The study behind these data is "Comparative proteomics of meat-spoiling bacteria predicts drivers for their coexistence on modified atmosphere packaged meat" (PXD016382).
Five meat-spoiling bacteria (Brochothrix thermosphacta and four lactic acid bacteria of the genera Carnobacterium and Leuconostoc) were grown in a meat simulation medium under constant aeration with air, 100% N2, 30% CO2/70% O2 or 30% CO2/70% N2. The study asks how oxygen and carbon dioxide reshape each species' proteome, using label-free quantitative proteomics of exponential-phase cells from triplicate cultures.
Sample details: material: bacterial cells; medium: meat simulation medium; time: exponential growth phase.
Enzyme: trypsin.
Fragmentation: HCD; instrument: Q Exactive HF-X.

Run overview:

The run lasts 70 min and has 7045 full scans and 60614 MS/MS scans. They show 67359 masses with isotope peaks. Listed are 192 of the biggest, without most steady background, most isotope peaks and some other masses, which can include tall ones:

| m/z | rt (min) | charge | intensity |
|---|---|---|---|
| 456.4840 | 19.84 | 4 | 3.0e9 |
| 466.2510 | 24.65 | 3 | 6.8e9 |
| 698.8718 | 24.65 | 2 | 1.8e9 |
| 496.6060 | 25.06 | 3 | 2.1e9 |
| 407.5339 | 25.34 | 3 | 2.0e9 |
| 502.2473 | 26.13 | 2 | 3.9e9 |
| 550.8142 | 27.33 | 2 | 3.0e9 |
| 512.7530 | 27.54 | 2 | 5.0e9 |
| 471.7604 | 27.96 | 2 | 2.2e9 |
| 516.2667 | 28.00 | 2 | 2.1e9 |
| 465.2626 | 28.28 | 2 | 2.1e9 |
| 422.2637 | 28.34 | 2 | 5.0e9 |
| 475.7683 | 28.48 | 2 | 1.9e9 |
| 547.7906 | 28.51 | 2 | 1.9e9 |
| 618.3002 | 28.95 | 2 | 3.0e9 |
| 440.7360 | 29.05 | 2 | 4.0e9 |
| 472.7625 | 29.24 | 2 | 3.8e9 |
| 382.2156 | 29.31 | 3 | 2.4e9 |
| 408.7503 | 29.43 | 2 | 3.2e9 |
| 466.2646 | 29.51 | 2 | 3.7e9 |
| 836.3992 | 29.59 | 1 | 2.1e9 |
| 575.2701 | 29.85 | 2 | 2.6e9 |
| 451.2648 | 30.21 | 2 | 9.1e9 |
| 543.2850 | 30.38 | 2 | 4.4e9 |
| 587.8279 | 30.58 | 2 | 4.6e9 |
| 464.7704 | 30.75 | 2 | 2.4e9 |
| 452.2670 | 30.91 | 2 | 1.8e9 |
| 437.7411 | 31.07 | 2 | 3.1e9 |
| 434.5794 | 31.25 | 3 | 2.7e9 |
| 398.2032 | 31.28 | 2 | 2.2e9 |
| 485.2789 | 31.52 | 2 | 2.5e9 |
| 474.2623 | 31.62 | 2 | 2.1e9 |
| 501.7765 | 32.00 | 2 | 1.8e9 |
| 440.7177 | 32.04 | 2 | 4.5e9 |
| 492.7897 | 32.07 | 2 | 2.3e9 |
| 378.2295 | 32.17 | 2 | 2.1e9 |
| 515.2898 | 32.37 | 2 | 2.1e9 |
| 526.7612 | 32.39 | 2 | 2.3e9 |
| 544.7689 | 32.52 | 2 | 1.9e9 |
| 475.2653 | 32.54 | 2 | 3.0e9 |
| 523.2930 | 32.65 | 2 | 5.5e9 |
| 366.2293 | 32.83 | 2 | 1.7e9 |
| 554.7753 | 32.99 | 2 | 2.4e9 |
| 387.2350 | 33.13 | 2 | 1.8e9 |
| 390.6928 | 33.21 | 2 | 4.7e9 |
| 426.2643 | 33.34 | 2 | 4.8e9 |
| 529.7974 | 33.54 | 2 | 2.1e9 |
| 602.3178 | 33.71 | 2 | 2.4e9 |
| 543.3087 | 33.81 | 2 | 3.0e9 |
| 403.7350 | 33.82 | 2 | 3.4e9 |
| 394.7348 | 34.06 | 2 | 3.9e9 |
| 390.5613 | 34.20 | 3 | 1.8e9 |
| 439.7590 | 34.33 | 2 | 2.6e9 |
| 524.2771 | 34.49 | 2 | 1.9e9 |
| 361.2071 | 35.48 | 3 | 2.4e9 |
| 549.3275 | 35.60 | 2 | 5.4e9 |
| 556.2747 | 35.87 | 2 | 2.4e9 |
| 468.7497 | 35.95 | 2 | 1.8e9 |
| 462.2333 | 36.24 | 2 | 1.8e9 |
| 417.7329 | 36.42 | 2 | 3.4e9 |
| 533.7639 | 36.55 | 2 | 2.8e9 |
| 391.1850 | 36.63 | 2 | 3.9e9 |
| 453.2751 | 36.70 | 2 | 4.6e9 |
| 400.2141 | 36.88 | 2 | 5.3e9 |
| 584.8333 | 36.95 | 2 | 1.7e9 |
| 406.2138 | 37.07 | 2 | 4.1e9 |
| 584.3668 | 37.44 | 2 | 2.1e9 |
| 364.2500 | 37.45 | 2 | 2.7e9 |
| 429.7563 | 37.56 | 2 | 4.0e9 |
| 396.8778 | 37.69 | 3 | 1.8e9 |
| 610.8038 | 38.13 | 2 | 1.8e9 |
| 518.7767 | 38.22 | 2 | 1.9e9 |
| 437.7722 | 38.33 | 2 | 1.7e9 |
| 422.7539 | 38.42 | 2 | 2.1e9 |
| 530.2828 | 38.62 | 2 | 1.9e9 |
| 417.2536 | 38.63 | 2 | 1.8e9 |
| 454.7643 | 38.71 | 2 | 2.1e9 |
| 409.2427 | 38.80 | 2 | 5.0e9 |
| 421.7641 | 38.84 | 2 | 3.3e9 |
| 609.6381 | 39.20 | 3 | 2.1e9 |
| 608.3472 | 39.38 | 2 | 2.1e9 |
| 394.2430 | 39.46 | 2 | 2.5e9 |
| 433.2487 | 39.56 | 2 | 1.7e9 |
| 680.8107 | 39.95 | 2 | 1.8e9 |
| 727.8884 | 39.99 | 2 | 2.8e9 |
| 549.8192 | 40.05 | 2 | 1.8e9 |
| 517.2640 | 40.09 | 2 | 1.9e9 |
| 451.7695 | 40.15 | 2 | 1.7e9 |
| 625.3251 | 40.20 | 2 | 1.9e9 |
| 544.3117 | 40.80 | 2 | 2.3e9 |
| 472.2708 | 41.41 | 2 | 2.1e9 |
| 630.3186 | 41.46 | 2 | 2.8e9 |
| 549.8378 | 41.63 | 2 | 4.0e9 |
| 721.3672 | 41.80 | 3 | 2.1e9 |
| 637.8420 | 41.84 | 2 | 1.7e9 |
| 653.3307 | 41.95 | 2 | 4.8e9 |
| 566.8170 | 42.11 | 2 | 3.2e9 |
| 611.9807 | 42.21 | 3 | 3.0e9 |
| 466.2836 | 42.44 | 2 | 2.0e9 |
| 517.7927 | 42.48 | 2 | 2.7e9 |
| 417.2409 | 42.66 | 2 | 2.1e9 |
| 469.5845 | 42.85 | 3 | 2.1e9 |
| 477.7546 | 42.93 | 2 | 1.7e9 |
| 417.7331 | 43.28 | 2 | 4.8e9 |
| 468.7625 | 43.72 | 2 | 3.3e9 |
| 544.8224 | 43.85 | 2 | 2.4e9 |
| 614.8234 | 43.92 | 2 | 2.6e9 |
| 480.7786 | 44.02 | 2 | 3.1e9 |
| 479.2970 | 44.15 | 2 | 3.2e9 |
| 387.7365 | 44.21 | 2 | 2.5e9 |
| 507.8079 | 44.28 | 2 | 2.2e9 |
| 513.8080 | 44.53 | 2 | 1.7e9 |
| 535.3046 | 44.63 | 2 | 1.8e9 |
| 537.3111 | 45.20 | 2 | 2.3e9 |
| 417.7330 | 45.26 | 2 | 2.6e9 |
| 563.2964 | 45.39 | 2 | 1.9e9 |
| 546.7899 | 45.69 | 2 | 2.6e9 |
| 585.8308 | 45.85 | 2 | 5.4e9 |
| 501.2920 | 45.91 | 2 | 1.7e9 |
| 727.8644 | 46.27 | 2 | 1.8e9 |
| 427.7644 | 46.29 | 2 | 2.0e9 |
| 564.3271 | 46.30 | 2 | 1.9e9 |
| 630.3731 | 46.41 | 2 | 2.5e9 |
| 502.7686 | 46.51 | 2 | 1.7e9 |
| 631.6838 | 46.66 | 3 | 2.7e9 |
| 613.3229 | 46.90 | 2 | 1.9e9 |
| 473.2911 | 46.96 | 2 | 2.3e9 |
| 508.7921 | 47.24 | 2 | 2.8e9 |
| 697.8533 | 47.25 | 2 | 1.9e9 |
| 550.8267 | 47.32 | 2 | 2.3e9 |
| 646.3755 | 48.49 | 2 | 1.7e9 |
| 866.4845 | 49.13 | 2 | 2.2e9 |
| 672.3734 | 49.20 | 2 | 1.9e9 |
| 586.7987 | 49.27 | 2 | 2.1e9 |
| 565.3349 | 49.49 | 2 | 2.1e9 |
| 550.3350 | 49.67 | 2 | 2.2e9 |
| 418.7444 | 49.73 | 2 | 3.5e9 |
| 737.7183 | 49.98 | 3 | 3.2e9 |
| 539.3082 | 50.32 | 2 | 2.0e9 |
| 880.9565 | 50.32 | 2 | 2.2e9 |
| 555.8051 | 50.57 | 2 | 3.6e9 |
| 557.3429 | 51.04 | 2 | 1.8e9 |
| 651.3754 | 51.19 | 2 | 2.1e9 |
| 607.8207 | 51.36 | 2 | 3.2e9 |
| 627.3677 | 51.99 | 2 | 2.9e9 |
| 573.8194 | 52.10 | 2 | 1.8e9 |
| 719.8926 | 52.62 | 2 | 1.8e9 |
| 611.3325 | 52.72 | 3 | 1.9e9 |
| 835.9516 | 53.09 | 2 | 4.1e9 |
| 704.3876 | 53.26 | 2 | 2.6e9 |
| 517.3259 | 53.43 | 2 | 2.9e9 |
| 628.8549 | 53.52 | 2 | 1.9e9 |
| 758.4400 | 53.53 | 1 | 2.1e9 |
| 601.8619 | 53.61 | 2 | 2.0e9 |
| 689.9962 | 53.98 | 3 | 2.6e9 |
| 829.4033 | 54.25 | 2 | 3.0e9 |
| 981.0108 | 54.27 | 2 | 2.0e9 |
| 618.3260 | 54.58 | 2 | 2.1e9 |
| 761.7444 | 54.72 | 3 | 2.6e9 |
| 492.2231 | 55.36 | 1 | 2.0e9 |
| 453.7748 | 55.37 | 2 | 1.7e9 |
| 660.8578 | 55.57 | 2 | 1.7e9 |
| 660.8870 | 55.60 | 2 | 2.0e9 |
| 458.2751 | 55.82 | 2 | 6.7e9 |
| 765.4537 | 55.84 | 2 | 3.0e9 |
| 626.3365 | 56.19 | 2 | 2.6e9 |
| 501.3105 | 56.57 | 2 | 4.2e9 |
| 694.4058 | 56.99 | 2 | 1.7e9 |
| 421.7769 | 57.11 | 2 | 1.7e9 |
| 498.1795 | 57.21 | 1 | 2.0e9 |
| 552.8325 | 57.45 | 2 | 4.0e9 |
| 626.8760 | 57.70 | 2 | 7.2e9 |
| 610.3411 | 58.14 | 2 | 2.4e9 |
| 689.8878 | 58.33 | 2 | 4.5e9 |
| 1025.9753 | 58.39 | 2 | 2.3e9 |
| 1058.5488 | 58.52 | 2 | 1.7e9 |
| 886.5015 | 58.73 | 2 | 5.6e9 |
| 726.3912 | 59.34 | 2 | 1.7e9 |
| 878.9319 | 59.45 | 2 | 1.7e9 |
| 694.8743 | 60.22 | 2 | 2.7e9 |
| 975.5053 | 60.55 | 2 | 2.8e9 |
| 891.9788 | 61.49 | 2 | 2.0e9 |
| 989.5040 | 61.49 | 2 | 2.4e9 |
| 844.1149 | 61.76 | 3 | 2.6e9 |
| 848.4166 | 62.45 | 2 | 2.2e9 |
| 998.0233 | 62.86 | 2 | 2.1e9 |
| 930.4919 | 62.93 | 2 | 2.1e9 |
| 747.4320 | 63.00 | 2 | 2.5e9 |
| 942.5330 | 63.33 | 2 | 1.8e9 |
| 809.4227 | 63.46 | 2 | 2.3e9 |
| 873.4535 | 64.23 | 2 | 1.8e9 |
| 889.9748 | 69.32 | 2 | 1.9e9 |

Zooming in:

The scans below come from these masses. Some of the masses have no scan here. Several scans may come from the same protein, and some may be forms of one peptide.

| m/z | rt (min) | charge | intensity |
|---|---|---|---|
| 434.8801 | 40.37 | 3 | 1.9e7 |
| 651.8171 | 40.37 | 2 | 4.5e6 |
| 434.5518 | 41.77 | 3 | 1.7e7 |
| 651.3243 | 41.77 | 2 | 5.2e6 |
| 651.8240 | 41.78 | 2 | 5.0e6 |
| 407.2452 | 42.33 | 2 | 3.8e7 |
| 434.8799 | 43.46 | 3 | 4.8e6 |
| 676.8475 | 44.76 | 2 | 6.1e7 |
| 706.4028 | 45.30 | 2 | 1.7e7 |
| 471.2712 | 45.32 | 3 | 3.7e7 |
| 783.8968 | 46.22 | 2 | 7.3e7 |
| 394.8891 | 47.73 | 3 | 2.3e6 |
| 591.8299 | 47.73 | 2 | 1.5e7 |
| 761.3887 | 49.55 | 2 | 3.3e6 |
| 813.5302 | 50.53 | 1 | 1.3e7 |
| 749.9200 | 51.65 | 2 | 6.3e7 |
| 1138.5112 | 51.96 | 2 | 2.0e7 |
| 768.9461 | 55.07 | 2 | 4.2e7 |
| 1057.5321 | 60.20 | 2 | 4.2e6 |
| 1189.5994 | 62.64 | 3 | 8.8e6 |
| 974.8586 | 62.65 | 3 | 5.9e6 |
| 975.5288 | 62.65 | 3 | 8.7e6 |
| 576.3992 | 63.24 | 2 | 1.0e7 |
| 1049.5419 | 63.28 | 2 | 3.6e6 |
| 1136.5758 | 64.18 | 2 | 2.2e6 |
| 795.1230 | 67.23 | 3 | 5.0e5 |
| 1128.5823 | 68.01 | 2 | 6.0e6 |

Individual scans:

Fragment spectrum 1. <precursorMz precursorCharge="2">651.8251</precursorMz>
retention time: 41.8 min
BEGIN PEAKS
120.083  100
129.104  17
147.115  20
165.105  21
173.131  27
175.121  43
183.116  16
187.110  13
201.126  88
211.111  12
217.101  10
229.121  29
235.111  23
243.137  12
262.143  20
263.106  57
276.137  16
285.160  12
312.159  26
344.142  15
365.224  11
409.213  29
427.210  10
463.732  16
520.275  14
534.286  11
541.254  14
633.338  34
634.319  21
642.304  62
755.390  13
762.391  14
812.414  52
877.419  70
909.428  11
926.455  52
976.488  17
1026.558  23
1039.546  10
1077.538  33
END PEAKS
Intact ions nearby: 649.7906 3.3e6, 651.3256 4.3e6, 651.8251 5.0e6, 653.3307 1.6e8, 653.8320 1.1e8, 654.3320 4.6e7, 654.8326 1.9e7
What each peak is:
| m/z | ion |
|---|---|
| 175.121 | y1 +R |
| 427.210 | y3 +HD |
| 541.254 | y4 +N |
| 642.304 | y5 +T |
| 755.390 | y6 +I |
| 812.414 | y7 +G |
| 926.455 | y8 +N |
| 463.732 | y8^2+ |
| 1039.546 | y9 +I |
| 520.275 | y9^2+ |
| 263.106 | b2 +FD |
| 909.428 | y8-17 |
| 235.111 | a2 |
| 201.126 | int. DI-28 |
| 229.121 | int. DI |
| 285.160 | int. ING |
| 120.083 | imm. F |
Shortlist:
- FDINGITNHDR at M+1 (0.99)
Source protein: Replication-associated protein (C122C_0155, A0ABM9V4Y4)

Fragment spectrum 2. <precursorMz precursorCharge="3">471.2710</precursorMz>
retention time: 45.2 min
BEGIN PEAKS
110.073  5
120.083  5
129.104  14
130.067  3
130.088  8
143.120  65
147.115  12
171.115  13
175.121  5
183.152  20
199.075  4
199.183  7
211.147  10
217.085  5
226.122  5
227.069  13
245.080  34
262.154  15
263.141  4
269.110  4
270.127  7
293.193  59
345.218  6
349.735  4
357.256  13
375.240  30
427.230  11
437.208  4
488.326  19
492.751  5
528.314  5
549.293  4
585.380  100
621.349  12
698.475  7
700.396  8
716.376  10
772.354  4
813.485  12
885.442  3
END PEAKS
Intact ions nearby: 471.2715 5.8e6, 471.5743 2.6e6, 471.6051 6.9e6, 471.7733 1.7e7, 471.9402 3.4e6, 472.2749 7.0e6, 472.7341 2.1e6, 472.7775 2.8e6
What each peak is:
| m/z | ion |
|---|---|
| 147.115 | y1 +K |
| 357.256 | y3 +PI |
| 700.396 | y6 +DDL |
| 813.485 | y7 +I |
| 528.314 | y9^2+ +NK |
| 621.349 | y11^2+ +AD |
| 171.115 | b2 +GI |
| 129.104 | y1-18 |
| 130.088 | y1-17 |
| 143.120 | a2 |
Shortlist:
- GIADNKIDDLPIK (0.99)
Source protein: Replication-associated protein (C122C_0155, A0ABM9V4Y4)

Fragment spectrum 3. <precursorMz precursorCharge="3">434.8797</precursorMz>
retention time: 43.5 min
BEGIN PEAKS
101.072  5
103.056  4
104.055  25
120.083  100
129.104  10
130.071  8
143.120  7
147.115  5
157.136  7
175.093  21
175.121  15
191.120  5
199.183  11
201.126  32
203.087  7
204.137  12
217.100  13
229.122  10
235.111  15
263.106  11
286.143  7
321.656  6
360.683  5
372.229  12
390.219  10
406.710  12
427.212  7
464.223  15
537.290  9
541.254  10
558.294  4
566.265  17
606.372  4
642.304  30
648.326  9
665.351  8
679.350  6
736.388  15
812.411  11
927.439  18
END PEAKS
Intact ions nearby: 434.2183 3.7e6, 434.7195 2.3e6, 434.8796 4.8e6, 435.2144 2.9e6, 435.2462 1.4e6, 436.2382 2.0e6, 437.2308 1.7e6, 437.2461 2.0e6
What each peak is:
| m/z | ion |
|---|---|
| 175.121 | y1 +R |
| 427.212 | y3 +HD |
| 541.254 | y4 +N |
| 642.304 | y5 +T |
| 321.656 | y5^2+ |
| 812.411 | y7 +GI |
| 406.710 | y7^2+ |
| 927.439 | y8 +N(+0.98) |
| 464.223 | y8^2+ |
| 263.106 | b2 +FD |
| 235.111 | a2 |
| 201.126 | int. DI-28 |
| 229.122 | int. DI |
| 286.143 | int. IN(+0.98)G |
| 120.083 | imm. F |
Shortlist:
- FDIN(+0.98)GITNHDR (0.99)
Source protein: Replication-associated protein (C122C_0155, A0ABM9V4Y4)

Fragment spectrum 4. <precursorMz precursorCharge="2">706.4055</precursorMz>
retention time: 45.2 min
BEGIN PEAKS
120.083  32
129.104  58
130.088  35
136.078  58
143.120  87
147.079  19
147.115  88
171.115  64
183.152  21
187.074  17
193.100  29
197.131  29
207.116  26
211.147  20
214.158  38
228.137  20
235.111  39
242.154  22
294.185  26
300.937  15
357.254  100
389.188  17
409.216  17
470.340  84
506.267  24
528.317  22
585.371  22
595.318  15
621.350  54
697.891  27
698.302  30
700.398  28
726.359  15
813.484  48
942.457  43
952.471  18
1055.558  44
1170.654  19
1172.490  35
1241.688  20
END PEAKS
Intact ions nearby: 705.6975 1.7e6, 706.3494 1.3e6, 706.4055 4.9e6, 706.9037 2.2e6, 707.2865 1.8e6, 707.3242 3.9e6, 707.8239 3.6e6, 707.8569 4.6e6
Same neutral mass as scan 2, at another charge and at about the same time. Shared peaks include scan 2's b2, y1, y3, y6, y7, y9^2+ and y11^2+.
What each peak is:
| m/z | ion |
|---|---|
| 147.115 | y1 +K |
| 357.254 | y3 +PI |
| 470.340 | y4 +L |
| 585.371 | y5 +D |
| 700.398 | y6 +D |
| 813.484 | y7 +I |
| 528.317 | y9^2+ +NK |
| 1170.654 | y10 +D |
| 1241.688 | y11 +A |
| 621.350 | y11^2+ |
| 171.115 | b2 +GI |
| 242.154 | b3 +A |
| 1055.558 | b10 |
| 129.104 | y1-18 |
| 130.088 | y1-17 |
| 143.120 | a2 |
| 214.158 | a3 |
| 697.891 | parent-17^2+ |
| 183.152 | int. LP-28 |
| 187.074 | int. AD |
| 211.147 | int. LP |
Shortlist:
- GIADNKIDDLPIK (0.99)
Source protein: Replication-associated protein (C122C_0155, A0ABM9V4Y4)
Another precursor seems to contribute: QISDDEMSVDFK (2+), giving y2 294.185, y3 409.216, y5 595.318, y6 726.359, y10 1172.490

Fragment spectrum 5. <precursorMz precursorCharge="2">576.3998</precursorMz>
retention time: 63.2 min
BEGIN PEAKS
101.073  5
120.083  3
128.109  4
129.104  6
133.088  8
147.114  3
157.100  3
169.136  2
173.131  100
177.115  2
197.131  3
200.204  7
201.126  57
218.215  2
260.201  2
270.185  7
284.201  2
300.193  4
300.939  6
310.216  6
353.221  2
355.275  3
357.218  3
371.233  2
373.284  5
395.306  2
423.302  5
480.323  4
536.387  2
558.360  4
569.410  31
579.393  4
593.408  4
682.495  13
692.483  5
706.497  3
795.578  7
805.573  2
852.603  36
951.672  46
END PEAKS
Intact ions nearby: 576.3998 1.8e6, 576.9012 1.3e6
What each peak is:
| m/z | ion |
|---|---|
| 147.114 | y1 +K |
| 260.201 | y2 +L |
| 373.284 | y3 +L |
| 569.410 | y5 +PV |
| 682.495 | y6 +L |
| 795.578 | y7 +L |
| 852.603 | y8 +G |
| 951.672 | y9 +V |
| 201.126 | b2 +TV |
| 300.193 | b3 +V |
| 357.218 | b4 +G |
| 129.104 | y1-18 |
| 355.275 | y3-18 |
| 173.131 | a2 |
| 157.100 | int. VG |
| 169.136 | int. PV-28 |
| 197.131 | int. PV |
| 270.185 | int. VGL |
| 284.201 | int. GLL |
| 310.216 | int. LPV |
| 423.302 | int. LLPV |
Shortlist:
- TVVGLLPVLLK (0.99)
Source protein: Replication-associated protein (C122C_0155, A0ABM9V4Y4)

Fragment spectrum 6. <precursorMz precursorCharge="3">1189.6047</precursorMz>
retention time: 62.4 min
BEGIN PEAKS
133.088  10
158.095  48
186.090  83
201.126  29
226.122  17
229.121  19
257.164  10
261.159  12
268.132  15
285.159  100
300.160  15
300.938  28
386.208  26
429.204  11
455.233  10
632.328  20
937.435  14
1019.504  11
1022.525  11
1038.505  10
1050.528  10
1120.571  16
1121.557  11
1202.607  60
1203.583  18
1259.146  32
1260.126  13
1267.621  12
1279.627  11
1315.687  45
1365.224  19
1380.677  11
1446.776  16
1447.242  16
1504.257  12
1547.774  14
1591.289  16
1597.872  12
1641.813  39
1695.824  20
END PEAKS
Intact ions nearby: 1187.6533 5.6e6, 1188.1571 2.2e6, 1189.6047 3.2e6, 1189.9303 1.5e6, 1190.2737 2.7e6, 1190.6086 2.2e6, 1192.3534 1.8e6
What each peak is:
| m/z | ion |
|---|---|
| 261.159 | y2 +NK |
| 632.328 | y5 +EEL |
| 1022.525 | y8 +NYI |
| 1279.627 | y11 +GAE |
| 1380.677 | y12 +T |
| 1038.505 | y18^2+ |
| 1202.607 | y21^2+ +SLQ |
| 1259.146 | y22^2+ +I |
| 1315.687 | y23^2+ +L |
| 1365.224 | y24^2+ +V |
| 1446.776 | y25^2+ +Y |
| 1504.257 | y26^2+ +D |
| 1547.774 | y27^2+ +S |
| 1591.289 | y28^2+ +S |
| 1641.813 | y29^2+ +T |
| 186.090 | b2 +NA |
| 285.159 | b3 +V |
| 386.208 | b4 +T |
| 937.435 | b9 |
| 1050.528 | b10 +L |
| 268.132 | b3-17 |
| 455.233 | b5-18 |
| 158.095 | a2 |
| 257.164 | a3 |
| 201.126 | int. VT |
Shortlist:
- NAVTSSDYVLISLQTQEHSLTGAENYIEELNK (0.90)
Source protein: Replication-associated protein (C122C_0155, A0ABM9V4Y4)

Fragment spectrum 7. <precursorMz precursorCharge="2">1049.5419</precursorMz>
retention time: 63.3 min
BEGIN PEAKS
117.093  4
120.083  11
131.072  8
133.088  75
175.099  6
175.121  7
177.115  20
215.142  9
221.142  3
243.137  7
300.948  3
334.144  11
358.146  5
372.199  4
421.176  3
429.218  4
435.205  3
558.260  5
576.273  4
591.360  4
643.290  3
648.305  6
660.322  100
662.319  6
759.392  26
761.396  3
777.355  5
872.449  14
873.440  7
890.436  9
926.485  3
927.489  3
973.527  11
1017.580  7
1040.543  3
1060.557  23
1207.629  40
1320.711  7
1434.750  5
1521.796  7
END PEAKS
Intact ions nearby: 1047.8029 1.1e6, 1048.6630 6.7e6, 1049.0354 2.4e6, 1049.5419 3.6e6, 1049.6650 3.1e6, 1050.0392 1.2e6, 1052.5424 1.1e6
What each peak is:
| m/z | ion |
|---|---|
| 175.121 | y1 +R |
| 435.205 | y3 +ME |
| 660.322 | y5 +PQ |
| 759.392 | y6 +V |
| 973.527 | y8 +TI |
| 1060.557 | y9 +S |
| 1207.629 | y10 +F |
| 1320.711 | y11 +I |
| 1434.750 | y12 +N |
| 1521.796 | y13 +S |
| 761.396 | y13^2+ |
| 243.137 | b2 +EI |
| 576.273 | b5 +FGE |
| 777.355 | b7 +SN |
| 890.436 | b8 +I |
| 643.290 | y5-17 |
| 372.199 | b3-18 |
| 429.218 | b4-18 |
| 558.260 | b5-18 |
| 215.142 | a2 |
| 334.144 | int. FGE |
| 421.176 | int. FGES |
| 120.083 | imm. F |
Shortlist:
- EIFGESNIFSTIVPQMER at M+1 (0.99)
Source protein: Replication-associated protein (C122C_0155, A0ABM9V4Y4)

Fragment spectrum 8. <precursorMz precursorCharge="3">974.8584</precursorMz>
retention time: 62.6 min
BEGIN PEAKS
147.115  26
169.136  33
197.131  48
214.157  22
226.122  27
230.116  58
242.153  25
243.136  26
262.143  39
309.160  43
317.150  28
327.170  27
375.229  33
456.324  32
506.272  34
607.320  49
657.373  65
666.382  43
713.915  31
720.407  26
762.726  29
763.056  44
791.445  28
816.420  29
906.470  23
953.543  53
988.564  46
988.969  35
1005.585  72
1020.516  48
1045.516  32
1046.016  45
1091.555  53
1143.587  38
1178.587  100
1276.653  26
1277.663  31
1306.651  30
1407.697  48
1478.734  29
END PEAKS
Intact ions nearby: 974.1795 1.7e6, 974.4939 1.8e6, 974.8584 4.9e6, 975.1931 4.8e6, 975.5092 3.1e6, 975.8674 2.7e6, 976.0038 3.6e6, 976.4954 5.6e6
What each peak is:
| m/z | ion |
|---|---|
| 147.115 | y1 +K |
| 262.143 | y2 +D |
| 375.229 | y3 +L |
| 506.272 | y4 +M |
| 607.320 | y5 +T |
| 720.407 | y6 +L |
| 791.445 | y7 +A |
| 906.470 | y8 +D |
| 1020.516 | y9 +N |
| 1091.555 | y10 +A |
| 1178.587 | y11 +S |
| 1306.651 | y12 +Q |
| 1407.697 | y13 +T |
| 1478.734 | y14 +A |
| 242.153 | b2 +QL |
| 1005.585 | b9 |
| 666.382 | b12^2+ +PQT |
| 988.564 | b9-17 |
| 657.373 | b12-18^2+ |
| 713.915 | b13-18^2+ |
| 214.157 | a2 |
| 226.122 | int. PQ |
| 230.116 | int. QT |
| 243.136 | int. LE |
| 309.160 | int. TPQ-18 |
| 317.150 | int. TQS |
| 327.170 | int. TPQ |
Shortlist:
- QLLELAHVTPQTLATQSANDALTMLDK (0.99)
Source protein: RNA-binding transcriptional accessory protein (C122C_1208, A0A9Q3SXN7)

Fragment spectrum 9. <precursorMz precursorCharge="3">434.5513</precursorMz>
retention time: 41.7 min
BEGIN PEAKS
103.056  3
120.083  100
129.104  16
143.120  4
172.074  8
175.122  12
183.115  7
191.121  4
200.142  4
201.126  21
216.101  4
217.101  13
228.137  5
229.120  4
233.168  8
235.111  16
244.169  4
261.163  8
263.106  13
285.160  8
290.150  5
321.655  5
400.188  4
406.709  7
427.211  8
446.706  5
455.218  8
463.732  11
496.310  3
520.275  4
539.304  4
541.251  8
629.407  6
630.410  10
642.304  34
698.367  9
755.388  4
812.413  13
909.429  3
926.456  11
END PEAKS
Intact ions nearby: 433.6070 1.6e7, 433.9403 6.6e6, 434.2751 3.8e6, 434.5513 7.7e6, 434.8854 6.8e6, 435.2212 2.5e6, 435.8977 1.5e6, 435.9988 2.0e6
Relative to scan 3, this peptide measures about 0.99 Da lighter. Shared peaks include scan 3's b2, y1, y3, y4, y5, y5^2+, y7 and y7^2+. Moved by the same mass, divided by the ion's charge: scan 3's y8 to 926.456, y8^2+ to 463.732.
What each peak is:
| m/z | ion |
|---|---|
| 175.122 | y1 +R |
| 290.150 | y2 +D |
| 427.211 | y3 +H |
| 541.251 | y4 +N |
| 642.304 | y5 +T |
| 321.655 | y5^2+ |
| 755.388 | y6 +I |
| 812.413 | y7 +G |
| 406.709 | y7^2+ |
| 926.456 | y8 +N |
| 463.732 | y8^2+ |
| 520.275 | y9^2+ +I |
| 263.106 | b2 +FD |
| 909.429 | y8-17 |
| 455.218 | y8-17^2+ |
| 235.111 | a2 |
| 172.074 | int. NG |
| 200.142 | int. IN-28 |
| 201.126 | int. DI-28 |
| 216.101 | int. TN |
| 228.137 | int. IN |
| 229.120 | int. DI |
| 285.160 | int. ING |
| 400.188 | int. DING |
| 120.083 | imm. F |
Shortlist:
- FDINGITNHDR (0.99)
Source protein: Replication-associated protein (C122C_0155, A0ABM9V4Y4)

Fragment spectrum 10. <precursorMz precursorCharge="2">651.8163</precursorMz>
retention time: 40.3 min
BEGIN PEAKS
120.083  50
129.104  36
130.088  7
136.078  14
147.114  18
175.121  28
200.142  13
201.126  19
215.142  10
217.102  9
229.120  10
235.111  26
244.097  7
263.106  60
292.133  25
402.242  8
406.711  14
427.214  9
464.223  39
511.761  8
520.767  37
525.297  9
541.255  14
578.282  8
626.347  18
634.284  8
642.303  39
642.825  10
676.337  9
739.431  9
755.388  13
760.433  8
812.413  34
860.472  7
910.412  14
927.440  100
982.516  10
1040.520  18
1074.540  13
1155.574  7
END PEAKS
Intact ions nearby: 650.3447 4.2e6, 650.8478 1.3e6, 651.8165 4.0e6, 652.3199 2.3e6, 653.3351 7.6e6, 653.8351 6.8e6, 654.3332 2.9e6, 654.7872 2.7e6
Same neutral mass as scan 3, at another charge, but 3 min earlier. Shared peaks include that scan's y1, y3, y4, y5, y7, y7^2+, y8 and y8^2+.
What each peak is:
| m/z | ion |
|---|---|
| 175.121 | y1 +R |
| 427.214 | y3 +HD |
| 541.255 | y4 +N |
| 642.303 | y5 +T |
| 755.388 | y6 +I |
| 812.413 | y7 +G |
| 406.711 | y7^2+ |
| 927.440 | y8 +N(+0.98) |
| 464.223 | y8^2+ |
| 1040.520 | y9 +I |
| 520.767 | y9^2+ |
| 578.282 | y10^2+ +D |
| 263.106 | b2 +FD |
| 910.412 | y8-17 |
| 511.761 | y9-18^2+ |
| 235.111 | a2 |
| 201.126 | int. DI-28 |
| 215.142 | int. IT |
| 229.120 | int. DI |
| 120.083 | imm. F |
Shortlist:
- FDIN(+0.98)GITNHDR (0.99)
Source protein: Replication-associated protein (C122C_0155, A0ABM9V4Y4)

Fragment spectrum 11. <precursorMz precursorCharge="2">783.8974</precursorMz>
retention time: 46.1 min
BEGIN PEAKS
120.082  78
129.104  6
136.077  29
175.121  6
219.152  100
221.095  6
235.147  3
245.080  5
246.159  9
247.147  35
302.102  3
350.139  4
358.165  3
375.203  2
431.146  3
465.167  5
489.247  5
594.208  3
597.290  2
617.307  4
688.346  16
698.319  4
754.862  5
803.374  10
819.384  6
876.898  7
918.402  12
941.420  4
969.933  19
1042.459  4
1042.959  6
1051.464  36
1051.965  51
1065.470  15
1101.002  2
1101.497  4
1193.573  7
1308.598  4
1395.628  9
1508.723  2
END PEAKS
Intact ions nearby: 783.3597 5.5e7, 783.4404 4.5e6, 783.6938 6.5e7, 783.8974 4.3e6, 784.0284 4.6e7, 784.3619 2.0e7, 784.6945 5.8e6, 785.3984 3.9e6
What each peak is:
| m/z | ion |
|---|---|
| 129.104 | y1-18 |
| 136.077 | imm. Y |
Shortlist:
- NTGTVDEYIIENAK (0.60)
- something unlisted (0.40)
Source protein: Replication-associated protein (C122C_0155, A0ABM9V4Y4), if the peptide is right

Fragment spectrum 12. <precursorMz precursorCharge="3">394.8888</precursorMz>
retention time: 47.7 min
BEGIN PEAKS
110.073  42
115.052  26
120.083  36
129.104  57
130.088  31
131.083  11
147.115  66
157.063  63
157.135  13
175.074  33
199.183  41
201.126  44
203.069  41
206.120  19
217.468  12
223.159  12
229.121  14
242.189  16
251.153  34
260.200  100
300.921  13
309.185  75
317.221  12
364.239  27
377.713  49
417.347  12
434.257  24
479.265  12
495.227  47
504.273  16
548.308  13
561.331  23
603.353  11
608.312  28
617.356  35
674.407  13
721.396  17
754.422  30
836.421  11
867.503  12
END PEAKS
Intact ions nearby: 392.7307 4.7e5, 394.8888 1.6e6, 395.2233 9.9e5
What each peak is:
| m/z | ion |
|---|---|
| 147.115 | y1 +K |
| 260.200 | y2 +L |
| 504.273 | y4 +ED |
| 617.356 | y5 +I |
| 309.185 | y5^2+ |
| 754.422 | y6 +H |
| 377.713 | y6^2+ |
| 867.503 | y7 +L |
| 434.257 | y7^2+ |
| 548.308 | y9^2+ +DI |
| 203.069 | b2 +SD |
| 129.104 | y1-18 |
| 130.088 | y1-17 |
| 242.189 | y2-18 |
| 175.074 | a2 |
| 201.126 | int. DI-28 |
| 223.159 | int. LH-28 |
| 229.121 | int. DI |
| 251.153 | int. LH |
| 364.239 | int. ILH |
| 479.265 | int. DILH |
| 495.227 | int. HIED |
| 110.073 | imm. H |
Shortlist:
- SDILHIEDLK (0.99)
Source protein: RNA-binding transcriptional accessory protein (C122C_1208, A0A9Q3SXN7)

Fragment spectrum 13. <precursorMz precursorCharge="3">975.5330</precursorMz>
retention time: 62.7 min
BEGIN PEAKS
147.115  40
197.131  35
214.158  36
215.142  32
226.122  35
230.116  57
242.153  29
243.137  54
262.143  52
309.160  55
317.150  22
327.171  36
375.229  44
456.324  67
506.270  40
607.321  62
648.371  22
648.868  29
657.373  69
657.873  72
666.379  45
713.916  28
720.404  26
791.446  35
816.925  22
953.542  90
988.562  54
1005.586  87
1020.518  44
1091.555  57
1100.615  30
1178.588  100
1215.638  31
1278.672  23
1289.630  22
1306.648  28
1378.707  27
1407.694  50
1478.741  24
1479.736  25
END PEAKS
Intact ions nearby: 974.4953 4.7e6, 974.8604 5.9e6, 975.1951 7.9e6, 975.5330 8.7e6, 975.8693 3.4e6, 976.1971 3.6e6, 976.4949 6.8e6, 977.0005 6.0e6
What each peak is:
| m/z | ion |
|---|---|
| 147.115 | y1 +K |
| 262.143 | y2 +D |
| 375.229 | y3 +L |
| 506.270 | y4 +M |
| 607.321 | y5 +T |
| 720.404 | y6 +L |
| 791.446 | y7 +A |
| 1020.518 | y9 +ND |
| 1091.555 | y10 +A |
| 1178.588 | y11 +S |
| 1306.648 | y12 +Q |
| 1407.694 | y13 +T |
| 1478.741 | y14 +A |
| 242.153 | b2 +QL |
| 1005.586 | b9 |
| 666.379 | b12^2+ +PQT |
| 1289.630 | y12-17 |
| 988.562 | b9-17 |
| 657.373 | b12-18^2+ |
| 713.916 | b13-18^2+ |
| 214.158 | a2 |
| 197.131 | int. TL-18 |
| 215.142 | int. TL |
| 226.122 | int. PQ |
| 230.116 | int. QT |
| 243.137 | int. LE |
| 309.160 | int. TPQ-18 |
| 317.150 | int. TQS |
| 327.171 | int. TPQ |
| 657.873 | b12-18^2+ isotope |
| 1479.736 | y14 isotope |
Shortlist:
- QLLELAHVTPQTLATQSANDALTMLDK at M+2 (0.99)
Source protein: RNA-binding transcriptional accessory protein (C122C_1208, A0A9Q3SXN7)

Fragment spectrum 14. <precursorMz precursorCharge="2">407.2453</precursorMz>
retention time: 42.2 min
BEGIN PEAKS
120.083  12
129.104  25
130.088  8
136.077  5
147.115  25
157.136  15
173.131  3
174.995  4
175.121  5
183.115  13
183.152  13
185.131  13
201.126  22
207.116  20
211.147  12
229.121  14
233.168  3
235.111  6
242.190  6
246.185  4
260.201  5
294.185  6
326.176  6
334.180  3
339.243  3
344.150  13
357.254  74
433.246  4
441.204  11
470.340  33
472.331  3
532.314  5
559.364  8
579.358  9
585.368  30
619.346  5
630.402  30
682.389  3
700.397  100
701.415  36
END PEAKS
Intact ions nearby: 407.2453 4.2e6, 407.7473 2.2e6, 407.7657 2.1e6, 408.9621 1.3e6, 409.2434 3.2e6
Compared with scan 2, this peptide measures about 598.32 Da lighter. The peaks in common include scan 2's y1, y3 and y6.
What each peak is:
| m/z | ion |
|---|---|
| 147.115 | y1 +K |
| 260.201 | y2 +I |
| 357.254 | y3 +P |
| 470.340 | y4 +L |
| 585.368 | y5 +D |
| 700.397 | y6 +D |
| 229.121 | b2 +ID |
| 344.150 | b3 +D |
| 129.104 | y1-18 |
| 130.088 | y1-17 |
| 242.190 | y2-18 |
| 339.243 | y3-18 |
| 682.389 | y6-18 |
| 201.126 | a2 |
| 183.152 | int. LP-28 |
| 211.147 | int. LP |
| 326.176 | int. DLP |
| 441.204 | int. DDLP |
Shortlist:
- IDDLPIK (0.99)
Source protein: Replication-associated protein (C122C_0155, A0ABM9V4Y4)

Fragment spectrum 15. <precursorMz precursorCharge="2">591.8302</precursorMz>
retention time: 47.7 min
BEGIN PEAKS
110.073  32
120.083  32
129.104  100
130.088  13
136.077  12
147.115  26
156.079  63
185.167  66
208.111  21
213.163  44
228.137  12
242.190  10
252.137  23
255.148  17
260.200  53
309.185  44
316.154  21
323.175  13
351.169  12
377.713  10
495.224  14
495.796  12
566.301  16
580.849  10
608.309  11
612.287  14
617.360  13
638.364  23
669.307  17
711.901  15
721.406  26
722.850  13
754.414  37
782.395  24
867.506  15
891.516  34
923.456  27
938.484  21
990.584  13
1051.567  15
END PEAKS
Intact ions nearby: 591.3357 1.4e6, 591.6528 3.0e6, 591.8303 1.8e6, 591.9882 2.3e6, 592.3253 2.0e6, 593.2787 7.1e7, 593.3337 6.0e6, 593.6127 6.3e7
Same neutral mass as scan 12, in a different charge state and at about the same time. Recurring here: scan 12's y1, y2, y5, y5^2+, y6, y6^2+ and y7.
What each peak is:
| m/z | ion |
|---|---|
| 147.115 | y1 +K |
| 260.200 | y2 +L |
| 617.360 | y5 +IED |
| 309.185 | y5^2+ |
| 754.414 | y6 +H |
| 377.713 | y6^2+ |
| 867.506 | y7 +L |
| 316.154 | b3 +SDI |
| 566.301 | b5 +LH |
| 923.456 | b8 +IED |
| 129.104 | y1-18 |
| 130.088 | y1-17 |
| 242.190 | y2-18 |
| 495.224 | int. HIED |
| 110.073 | imm. H |
Shortlist:
- SDILHIEDLK (0.99)
Source protein: RNA-binding transcriptional accessory protein (C122C_1208, A0A9Q3SXN7)

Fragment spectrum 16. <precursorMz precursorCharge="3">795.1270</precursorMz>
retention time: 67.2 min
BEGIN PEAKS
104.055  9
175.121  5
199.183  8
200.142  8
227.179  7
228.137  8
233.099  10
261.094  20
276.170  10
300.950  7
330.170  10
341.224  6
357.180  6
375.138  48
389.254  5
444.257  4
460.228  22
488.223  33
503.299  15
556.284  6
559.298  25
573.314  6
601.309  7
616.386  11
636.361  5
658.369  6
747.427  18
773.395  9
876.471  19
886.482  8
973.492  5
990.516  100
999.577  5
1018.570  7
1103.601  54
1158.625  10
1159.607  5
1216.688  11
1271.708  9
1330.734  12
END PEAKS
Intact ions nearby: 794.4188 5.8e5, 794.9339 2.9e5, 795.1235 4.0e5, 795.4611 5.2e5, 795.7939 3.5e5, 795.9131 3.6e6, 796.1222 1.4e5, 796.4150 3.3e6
What each peak is:
| m/z | ion |
|---|---|
| 559.298 | y5 |
| 658.369 | y6 +V |
| 773.395 | y7 +D |
| 886.482 | y8 +I |
| 999.577 | y9 +I |
| 227.179 | b2 +LL |
| 1158.625 | b10 |
| 1271.708 | b11 +I |
| 636.361 | b11^2+ |
| 199.183 | a2 |
| 104.055 | imm. M |
Shortlist:
- LLDPIKESFDIIIIDVPPMSK (0.90)
Source protein: Replication-associated protein (C122C_0155, A0ABM9V4Y4)

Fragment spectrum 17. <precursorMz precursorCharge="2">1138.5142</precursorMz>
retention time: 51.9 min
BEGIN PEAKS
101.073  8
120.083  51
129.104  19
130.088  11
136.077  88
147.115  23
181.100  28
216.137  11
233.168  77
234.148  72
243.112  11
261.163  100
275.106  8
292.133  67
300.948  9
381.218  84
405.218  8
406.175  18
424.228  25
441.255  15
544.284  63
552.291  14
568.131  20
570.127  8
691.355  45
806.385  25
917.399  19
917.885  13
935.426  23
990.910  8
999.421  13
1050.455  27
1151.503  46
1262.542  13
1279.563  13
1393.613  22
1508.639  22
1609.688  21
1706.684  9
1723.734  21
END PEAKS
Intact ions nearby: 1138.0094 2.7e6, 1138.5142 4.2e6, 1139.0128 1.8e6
What each peak is:
| m/z | ion |
|---|---|
| 147.115 | y1 +K |
| 234.148 | y2 +S |
| 381.218 | y3 +F |
| 544.284 | y4 +Y |
| 691.355 | y5 +F |
| 806.385 | y6 +D |
| 935.426 | y7 +E |
| 1050.455 | y8 +D |
| 1151.503 | y9 +T |
| 1279.563 | y10 +Q |
| 1393.613 | y11 +N |
| 1508.639 | y12 +D |
| 1609.688 | y13 +T |
| 1723.734 | y14 +N |
| 261.163 | b2 +FL |
| 424.228 | b3 +Y |
| 552.291 | b4 +Q |
| 129.104 | y1-18 |
| 130.088 | y1-17 |
| 216.137 | y2-18 |
| 1262.542 | y10-17 |
| 917.885 | y15-17^2+ |
| 999.421 | y16-17^2+ |
| 233.168 | a2 |
| 243.112 | int. QN |
| 292.133 | int. YQ |
| 405.218 | int. LYQ |
| 406.175 | int. YQN |
| 101.073 | imm. Q |
| 120.083 | imm. F |
| 136.077 | imm. Y |
Shortlist:
- FLYQNTDNQTDEDFYFSK at M+1 (0.99)
Source protein: Replication-associated protein (C122C_0155, A0ABM9V4Y4)

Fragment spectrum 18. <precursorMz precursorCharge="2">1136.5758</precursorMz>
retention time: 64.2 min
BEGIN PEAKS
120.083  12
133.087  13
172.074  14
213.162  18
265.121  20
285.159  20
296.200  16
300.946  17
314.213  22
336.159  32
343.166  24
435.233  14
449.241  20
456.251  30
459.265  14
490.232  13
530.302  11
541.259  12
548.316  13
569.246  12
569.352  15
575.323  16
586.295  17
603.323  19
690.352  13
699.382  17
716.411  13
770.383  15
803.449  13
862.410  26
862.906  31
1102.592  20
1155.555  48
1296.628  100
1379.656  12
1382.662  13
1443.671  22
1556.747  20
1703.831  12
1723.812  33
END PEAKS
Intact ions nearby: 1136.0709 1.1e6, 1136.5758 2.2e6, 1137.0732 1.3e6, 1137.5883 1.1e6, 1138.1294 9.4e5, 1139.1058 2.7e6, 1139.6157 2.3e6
What each peak is:
| m/z | ion |
|---|---|
| 770.383 | y6 |
| 1296.628 | y11 |
| 1443.671 | y12 +M(+15.99) |
| 1556.747 | y13 +L |
| 1703.831 | y14 +F |
| 456.251 | b4 |
| 716.411 | b6 +LF |
| 699.382 | b6-17 |
| 314.213 | a3 |
| 343.166 | int. IDN |
| 120.083 | imm. F |
Shortlist:
- IIDNLFLM(+15.99)PSNIDFEEFAK (0.90)
Source protein: Replication-associated protein (C122C_0155, A0ABM9V4Y4)

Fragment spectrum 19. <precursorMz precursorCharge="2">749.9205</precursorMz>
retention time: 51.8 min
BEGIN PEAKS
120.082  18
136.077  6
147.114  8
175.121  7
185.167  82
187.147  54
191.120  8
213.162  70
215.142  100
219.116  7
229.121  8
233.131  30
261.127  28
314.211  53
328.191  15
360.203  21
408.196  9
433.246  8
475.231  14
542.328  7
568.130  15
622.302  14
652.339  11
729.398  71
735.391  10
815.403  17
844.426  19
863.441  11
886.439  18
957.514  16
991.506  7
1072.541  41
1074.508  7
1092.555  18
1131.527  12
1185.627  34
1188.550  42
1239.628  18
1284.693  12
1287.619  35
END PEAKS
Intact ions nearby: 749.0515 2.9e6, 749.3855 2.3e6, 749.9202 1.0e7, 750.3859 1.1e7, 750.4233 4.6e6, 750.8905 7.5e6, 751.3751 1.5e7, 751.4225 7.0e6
What each peak is:
| m/z | ion |
|---|---|
| 147.114 | y1 +K |
| 433.246 | y4 +NAT |
| 729.398 | y7 +PQA |
| 844.426 | y8 +D |
| 957.514 | y9 +L |
| 1072.541 | y10 +D |
| 1185.627 | y11 +I |
| 1284.693 | y12 +V |
| 215.142 | b2 +TL |
| 314.211 | b3 +V |
| 542.328 | b5 +ID |
| 187.147 | a2 |
| 229.121 | int. ID |
| 328.191 | int. VID |
Shortlist:
- TLVIDLDPQANATK (0.99)
Source protein: Replication-associated protein (C122C_0155, A0ABM9V4Y4)
Another precursor seems to contribute: VIVGGGMAYTFDAAK (2+), giving b2 213.162, y6 652.339, y7 815.403, y8 886.439, y10 1074.508, y11 1131.527, y12 1188.550, y13 1287.619

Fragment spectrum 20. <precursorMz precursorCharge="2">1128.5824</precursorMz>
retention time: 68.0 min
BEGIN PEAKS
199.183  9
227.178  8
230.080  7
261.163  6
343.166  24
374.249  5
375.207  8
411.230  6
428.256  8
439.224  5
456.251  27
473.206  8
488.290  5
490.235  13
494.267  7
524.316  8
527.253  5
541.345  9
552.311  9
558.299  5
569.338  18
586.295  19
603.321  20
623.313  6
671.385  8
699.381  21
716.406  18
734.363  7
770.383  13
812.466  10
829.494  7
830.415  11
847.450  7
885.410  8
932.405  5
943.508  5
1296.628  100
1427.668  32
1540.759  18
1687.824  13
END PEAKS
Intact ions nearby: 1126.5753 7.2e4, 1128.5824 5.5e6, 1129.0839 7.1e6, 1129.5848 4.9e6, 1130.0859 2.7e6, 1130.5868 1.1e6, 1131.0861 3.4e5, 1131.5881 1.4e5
Against scan 18, the neutral mass is about 15.99 Da lighter. The peaks in common include that scan's b4, b6, y6 and y11. Moved by the same mass: that scan's y12 to 1427.668, y13 to 1540.759, y14 to 1687.824.
What each peak is:
| m/z | ion |
|---|---|
| 494.267 | y4 |
| 623.313 | y5 +E |
| 770.383 | y6 +F |
| 885.410 | y7 +D |
| 1296.628 | y11 |
| 1427.668 | y12 +M |
| 1540.759 | y13 +L |
| 1687.824 | y14 +F |
| 227.178 | b2 +II |
| 456.251 | b4 +DN |
| 569.338 | b5 +L |
| 716.406 | b6 +F |
| 829.494 | b7 +L |
| 439.224 | b4-17 |
| 552.311 | b5-17 |
| 699.381 | b6-17 |
| 812.466 | b7-17 |
| 943.508 | b8-17 |
| 199.183 | a2 |
| 428.256 | a4 |
| 541.345 | a5 |
| 230.080 | int. DN |
| 261.163 | int. LF |
| 343.166 | int. IDN |
| 374.249 | int. LFL |
| 375.207 | int. NLF |
| 488.290 | int. NLFL |
| 490.235 | int. DNLF |
| 527.253 | int. PSNID |
Shortlist:
- IIDNLFLMPSNIDFEEFAK (0.99)
Source protein: Replication-associated protein (C122C_0155, A0ABM9V4Y4)

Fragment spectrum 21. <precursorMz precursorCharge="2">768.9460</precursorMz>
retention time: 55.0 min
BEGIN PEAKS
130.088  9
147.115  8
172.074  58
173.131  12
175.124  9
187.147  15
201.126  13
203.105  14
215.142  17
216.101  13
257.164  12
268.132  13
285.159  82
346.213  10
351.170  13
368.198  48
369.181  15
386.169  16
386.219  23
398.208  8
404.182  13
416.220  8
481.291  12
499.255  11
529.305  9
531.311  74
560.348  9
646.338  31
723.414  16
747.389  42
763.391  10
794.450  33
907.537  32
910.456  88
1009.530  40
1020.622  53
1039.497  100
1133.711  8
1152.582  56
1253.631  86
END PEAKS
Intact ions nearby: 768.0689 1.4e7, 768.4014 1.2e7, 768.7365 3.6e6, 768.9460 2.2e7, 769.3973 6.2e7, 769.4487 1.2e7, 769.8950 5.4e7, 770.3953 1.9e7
What each peak is:
| m/z | ion |
|---|---|
| 147.115 | y1 +K |
| 346.213 | y3 +AQ |
| 560.348 | y5 +TL |
| 723.414 | y6 +Y |
| 794.450 | y7 +A |
| 907.537 | y8 +I |
| 1020.622 | y9 +L |
| 1133.711 | y10 +I |
| 203.105 | b2 +TT |
| 404.182 | b4 +NS |
| 130.088 | y1-17 |
| 257.164 | y2-18 |
| 386.169 | b4-18 |
| 499.255 | b5-18 |
Shortlist:
- TTNSILIAYTLAQK (0.99)
Source protein: Replication-associated protein (C122C_0155, A0ABM9V4Y4)
Another precursor seems to contribute: SLTNIVFTTGDLEK (2+), giving b2 201.126, b4 416.220, b5 529.305, y7 763.391, y9 1009.530

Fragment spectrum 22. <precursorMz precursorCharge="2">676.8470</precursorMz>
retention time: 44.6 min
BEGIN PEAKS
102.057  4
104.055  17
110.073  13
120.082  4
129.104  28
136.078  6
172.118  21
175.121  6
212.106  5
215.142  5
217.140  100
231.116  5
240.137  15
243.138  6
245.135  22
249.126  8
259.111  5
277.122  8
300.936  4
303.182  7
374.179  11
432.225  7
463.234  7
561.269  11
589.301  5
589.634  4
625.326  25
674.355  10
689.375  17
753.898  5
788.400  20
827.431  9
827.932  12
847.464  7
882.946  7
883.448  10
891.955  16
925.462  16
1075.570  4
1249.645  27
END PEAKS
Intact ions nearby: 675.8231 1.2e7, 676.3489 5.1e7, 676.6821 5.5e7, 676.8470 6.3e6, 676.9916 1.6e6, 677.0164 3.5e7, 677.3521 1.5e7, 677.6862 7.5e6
What each peak is:
| m/z | ion |
|---|---|
| 175.121 | y1 +R |
| 847.464 | y7 |
| 1075.570 | y9 +EV |
| 136.078 | imm. Y |
Shortlist:
- YNEVTDELITR (0.90)
Source protein: Replication-associated protein (C122C_0155, A0ABM9V4Y4)

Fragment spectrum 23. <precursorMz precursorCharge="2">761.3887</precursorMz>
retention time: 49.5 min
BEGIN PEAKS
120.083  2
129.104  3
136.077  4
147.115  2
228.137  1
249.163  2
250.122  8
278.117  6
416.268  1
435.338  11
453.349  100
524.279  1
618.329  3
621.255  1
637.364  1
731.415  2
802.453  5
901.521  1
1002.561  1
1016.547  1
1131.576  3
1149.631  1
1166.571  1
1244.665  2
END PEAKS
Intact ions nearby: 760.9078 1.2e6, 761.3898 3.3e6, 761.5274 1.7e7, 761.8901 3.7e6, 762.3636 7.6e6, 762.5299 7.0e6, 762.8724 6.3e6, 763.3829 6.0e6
What each peak is:
| m/z | ion |
|---|---|
| 147.115 | y1 +K |
| 524.279 | y4 +TFE |
| 637.364 | y5 +L |
| 1166.571 | y10 |
| 228.137 | b2 +LN |
| 129.104 | y1-18 |
| 120.083 | imm. F |
Shortlist:
- LNQDEDGILTFEK (0.90)
Source protein: Replication-associated protein (C122C_0155, A0ABM9V4Y4)

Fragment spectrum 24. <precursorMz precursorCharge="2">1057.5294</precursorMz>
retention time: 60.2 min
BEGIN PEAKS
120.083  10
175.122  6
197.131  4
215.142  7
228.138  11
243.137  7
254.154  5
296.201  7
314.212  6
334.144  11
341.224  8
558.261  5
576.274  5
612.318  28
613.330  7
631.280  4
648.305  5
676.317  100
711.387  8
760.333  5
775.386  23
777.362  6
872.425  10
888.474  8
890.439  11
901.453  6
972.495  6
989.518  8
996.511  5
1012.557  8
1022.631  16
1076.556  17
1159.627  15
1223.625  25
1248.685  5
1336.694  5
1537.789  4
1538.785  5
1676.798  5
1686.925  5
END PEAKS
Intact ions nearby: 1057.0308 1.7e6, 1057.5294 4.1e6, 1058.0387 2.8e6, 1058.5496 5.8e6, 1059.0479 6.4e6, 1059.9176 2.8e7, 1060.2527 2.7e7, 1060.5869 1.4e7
What each peak is:
| m/z | ion |
|---|---|
| 175.122 | y1 +R |
| 676.317 | y5 |
| 775.386 | y6 +V |
| 888.474 | y7 +I |
| 989.518 | y8 +T |
| 1076.556 | y9 +S |
| 1223.625 | y10 +F |
| 612.318 | y10^2+ |
| 1537.789 | y13 +SNI |
| 243.137 | b2 +EI |
| 576.274 | b5 +FGE |
| 890.439 | b8 +SNI |
| 711.387 | y6-64 |
| 972.495 | y8-17 |
| 1012.557 | y9-64 |
| 1159.627 | y10-64 |
| 558.261 | b5-18 |
| 872.425 | b8-18 |
| 215.142 | a2 |
| 197.131 | int. VP |
| 228.138 | int. NI |
| 296.201 | int. TIV-18 |
| 314.212 | int. TIV |
| 334.144 | int. FGE |
| 120.083 | imm. F |
| 1538.785 | y13 isotope |
Shortlist:
- EIFGESNIFSTIVPQM(+15.99)ER at M+1 (0.98)
Source protein: Replication-associated protein (C122C_0155, A0ABM9V4Y4)

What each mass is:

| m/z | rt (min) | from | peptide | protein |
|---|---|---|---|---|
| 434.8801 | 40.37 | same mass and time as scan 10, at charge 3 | FDIN(+0.98)GITNHDR | Replication-associated protein (A0ABM9V4Y4) |
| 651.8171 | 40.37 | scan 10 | FDIN(+0.98)GITNHDR | Replication-associated protein (A0ABM9V4Y4) |
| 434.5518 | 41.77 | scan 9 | FDINGITNHDR | Replication-associated protein (A0ABM9V4Y4) |
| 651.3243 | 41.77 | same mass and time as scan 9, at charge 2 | FDINGITNHDR | Replication-associated protein (A0ABM9V4Y4) |
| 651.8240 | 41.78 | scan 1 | FDINGITNHDR at M+1 | Replication-associated protein (A0ABM9V4Y4) |
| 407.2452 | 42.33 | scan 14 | IDDLPIK | Replication-associated protein (A0ABM9V4Y4) |
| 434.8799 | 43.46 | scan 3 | FDIN(+0.98)GITNHDR | Replication-associated protein (A0ABM9V4Y4) |
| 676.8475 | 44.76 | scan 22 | YNEVTDELITR | Replication-associated protein (A0ABM9V4Y4) |
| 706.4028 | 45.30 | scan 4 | GIADNKIDDLPIK | Replication-associated protein (A0ABM9V4Y4) |
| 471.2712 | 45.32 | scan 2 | GIADNKIDDLPIK | Replication-associated protein (A0ABM9V4Y4) |
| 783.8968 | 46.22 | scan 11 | NTGTVDEYIIENAK (uncertain) | Replication-associated protein (A0ABM9V4Y4), if the peptide is right |
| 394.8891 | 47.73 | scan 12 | SDILHIEDLK | RNA-binding transcriptional accessory protein (A0A9Q3SXN7) |
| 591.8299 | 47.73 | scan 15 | SDILHIEDLK | RNA-binding transcriptional accessory protein (A0A9Q3SXN7) |
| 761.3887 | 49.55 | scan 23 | LNQDEDGILTFEK | Replication-associated protein (A0ABM9V4Y4) |
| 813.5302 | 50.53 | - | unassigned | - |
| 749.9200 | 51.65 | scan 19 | TLVIDLDPQANATK | Replication-associated protein (A0ABM9V4Y4) |
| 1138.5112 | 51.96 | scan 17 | FLYQNTDNQTDEDFYFSK at M+1 | Replication-associated protein (A0ABM9V4Y4) |
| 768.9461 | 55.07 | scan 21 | TTNSILIAYTLAQK | Replication-associated protein (A0ABM9V4Y4) |
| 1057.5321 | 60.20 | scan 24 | EIFGESNIFSTIVPQM(+15.99)ER at M+1 | Replication-associated protein (A0ABM9V4Y4) |
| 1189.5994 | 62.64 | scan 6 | NAVTSSDYVLISLQTQEHSLTGAENYIEELNK | Replication-associated protein (A0ABM9V4Y4) |
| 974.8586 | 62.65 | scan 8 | QLLELAHVTPQTLATQSANDALTMLDK | RNA-binding transcriptional accessory protein (A0A9Q3SXN7) |
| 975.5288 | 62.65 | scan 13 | QLLELAHVTPQTLATQSANDALTMLDK at M+2 | RNA-binding transcriptional accessory protein (A0A9Q3SXN7) |
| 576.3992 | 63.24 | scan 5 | TVVGLLPVLLK | Replication-associated protein (A0ABM9V4Y4) |
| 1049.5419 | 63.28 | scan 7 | EIFGESNIFSTIVPQMER at M+1 | Replication-associated protein (A0ABM9V4Y4) |
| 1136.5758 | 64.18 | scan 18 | IIDNLFLM(+15.99)PSNIDFEEFAK | Replication-associated protein (A0ABM9V4Y4) |
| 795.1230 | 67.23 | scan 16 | LLDPIKESFDIIIIDVPPMSK | Replication-associated protein (A0ABM9V4Y4) |
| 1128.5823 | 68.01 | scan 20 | IIDNLFLMPSNIDFEEFAK | Replication-associated protein (A0ABM9V4Y4) |

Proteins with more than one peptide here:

- Scans 1, 2, 3, 4, 5, 6, 7, 9, 10, 14, 16, 17, 18, 19, 20, 21, 22, 23 and 24: 13 peptides of Replication-associated protein (C122C_0155, A0ABM9V4Y4). These scans cover residues 25-38, 42-55, 62-74, 79-149, 154-185, 195-205, 220-237, 241-251 and 260-270 of its 279 residues. Scan 11 may belong here too.
- Scans 8, 12, 13 and 15: 2 peptides of RNA-binding transcriptional accessory protein (C122C_1208, A0A9Q3SXN7). These scans cover residues 579-605 and 644-653 of its 731 residues.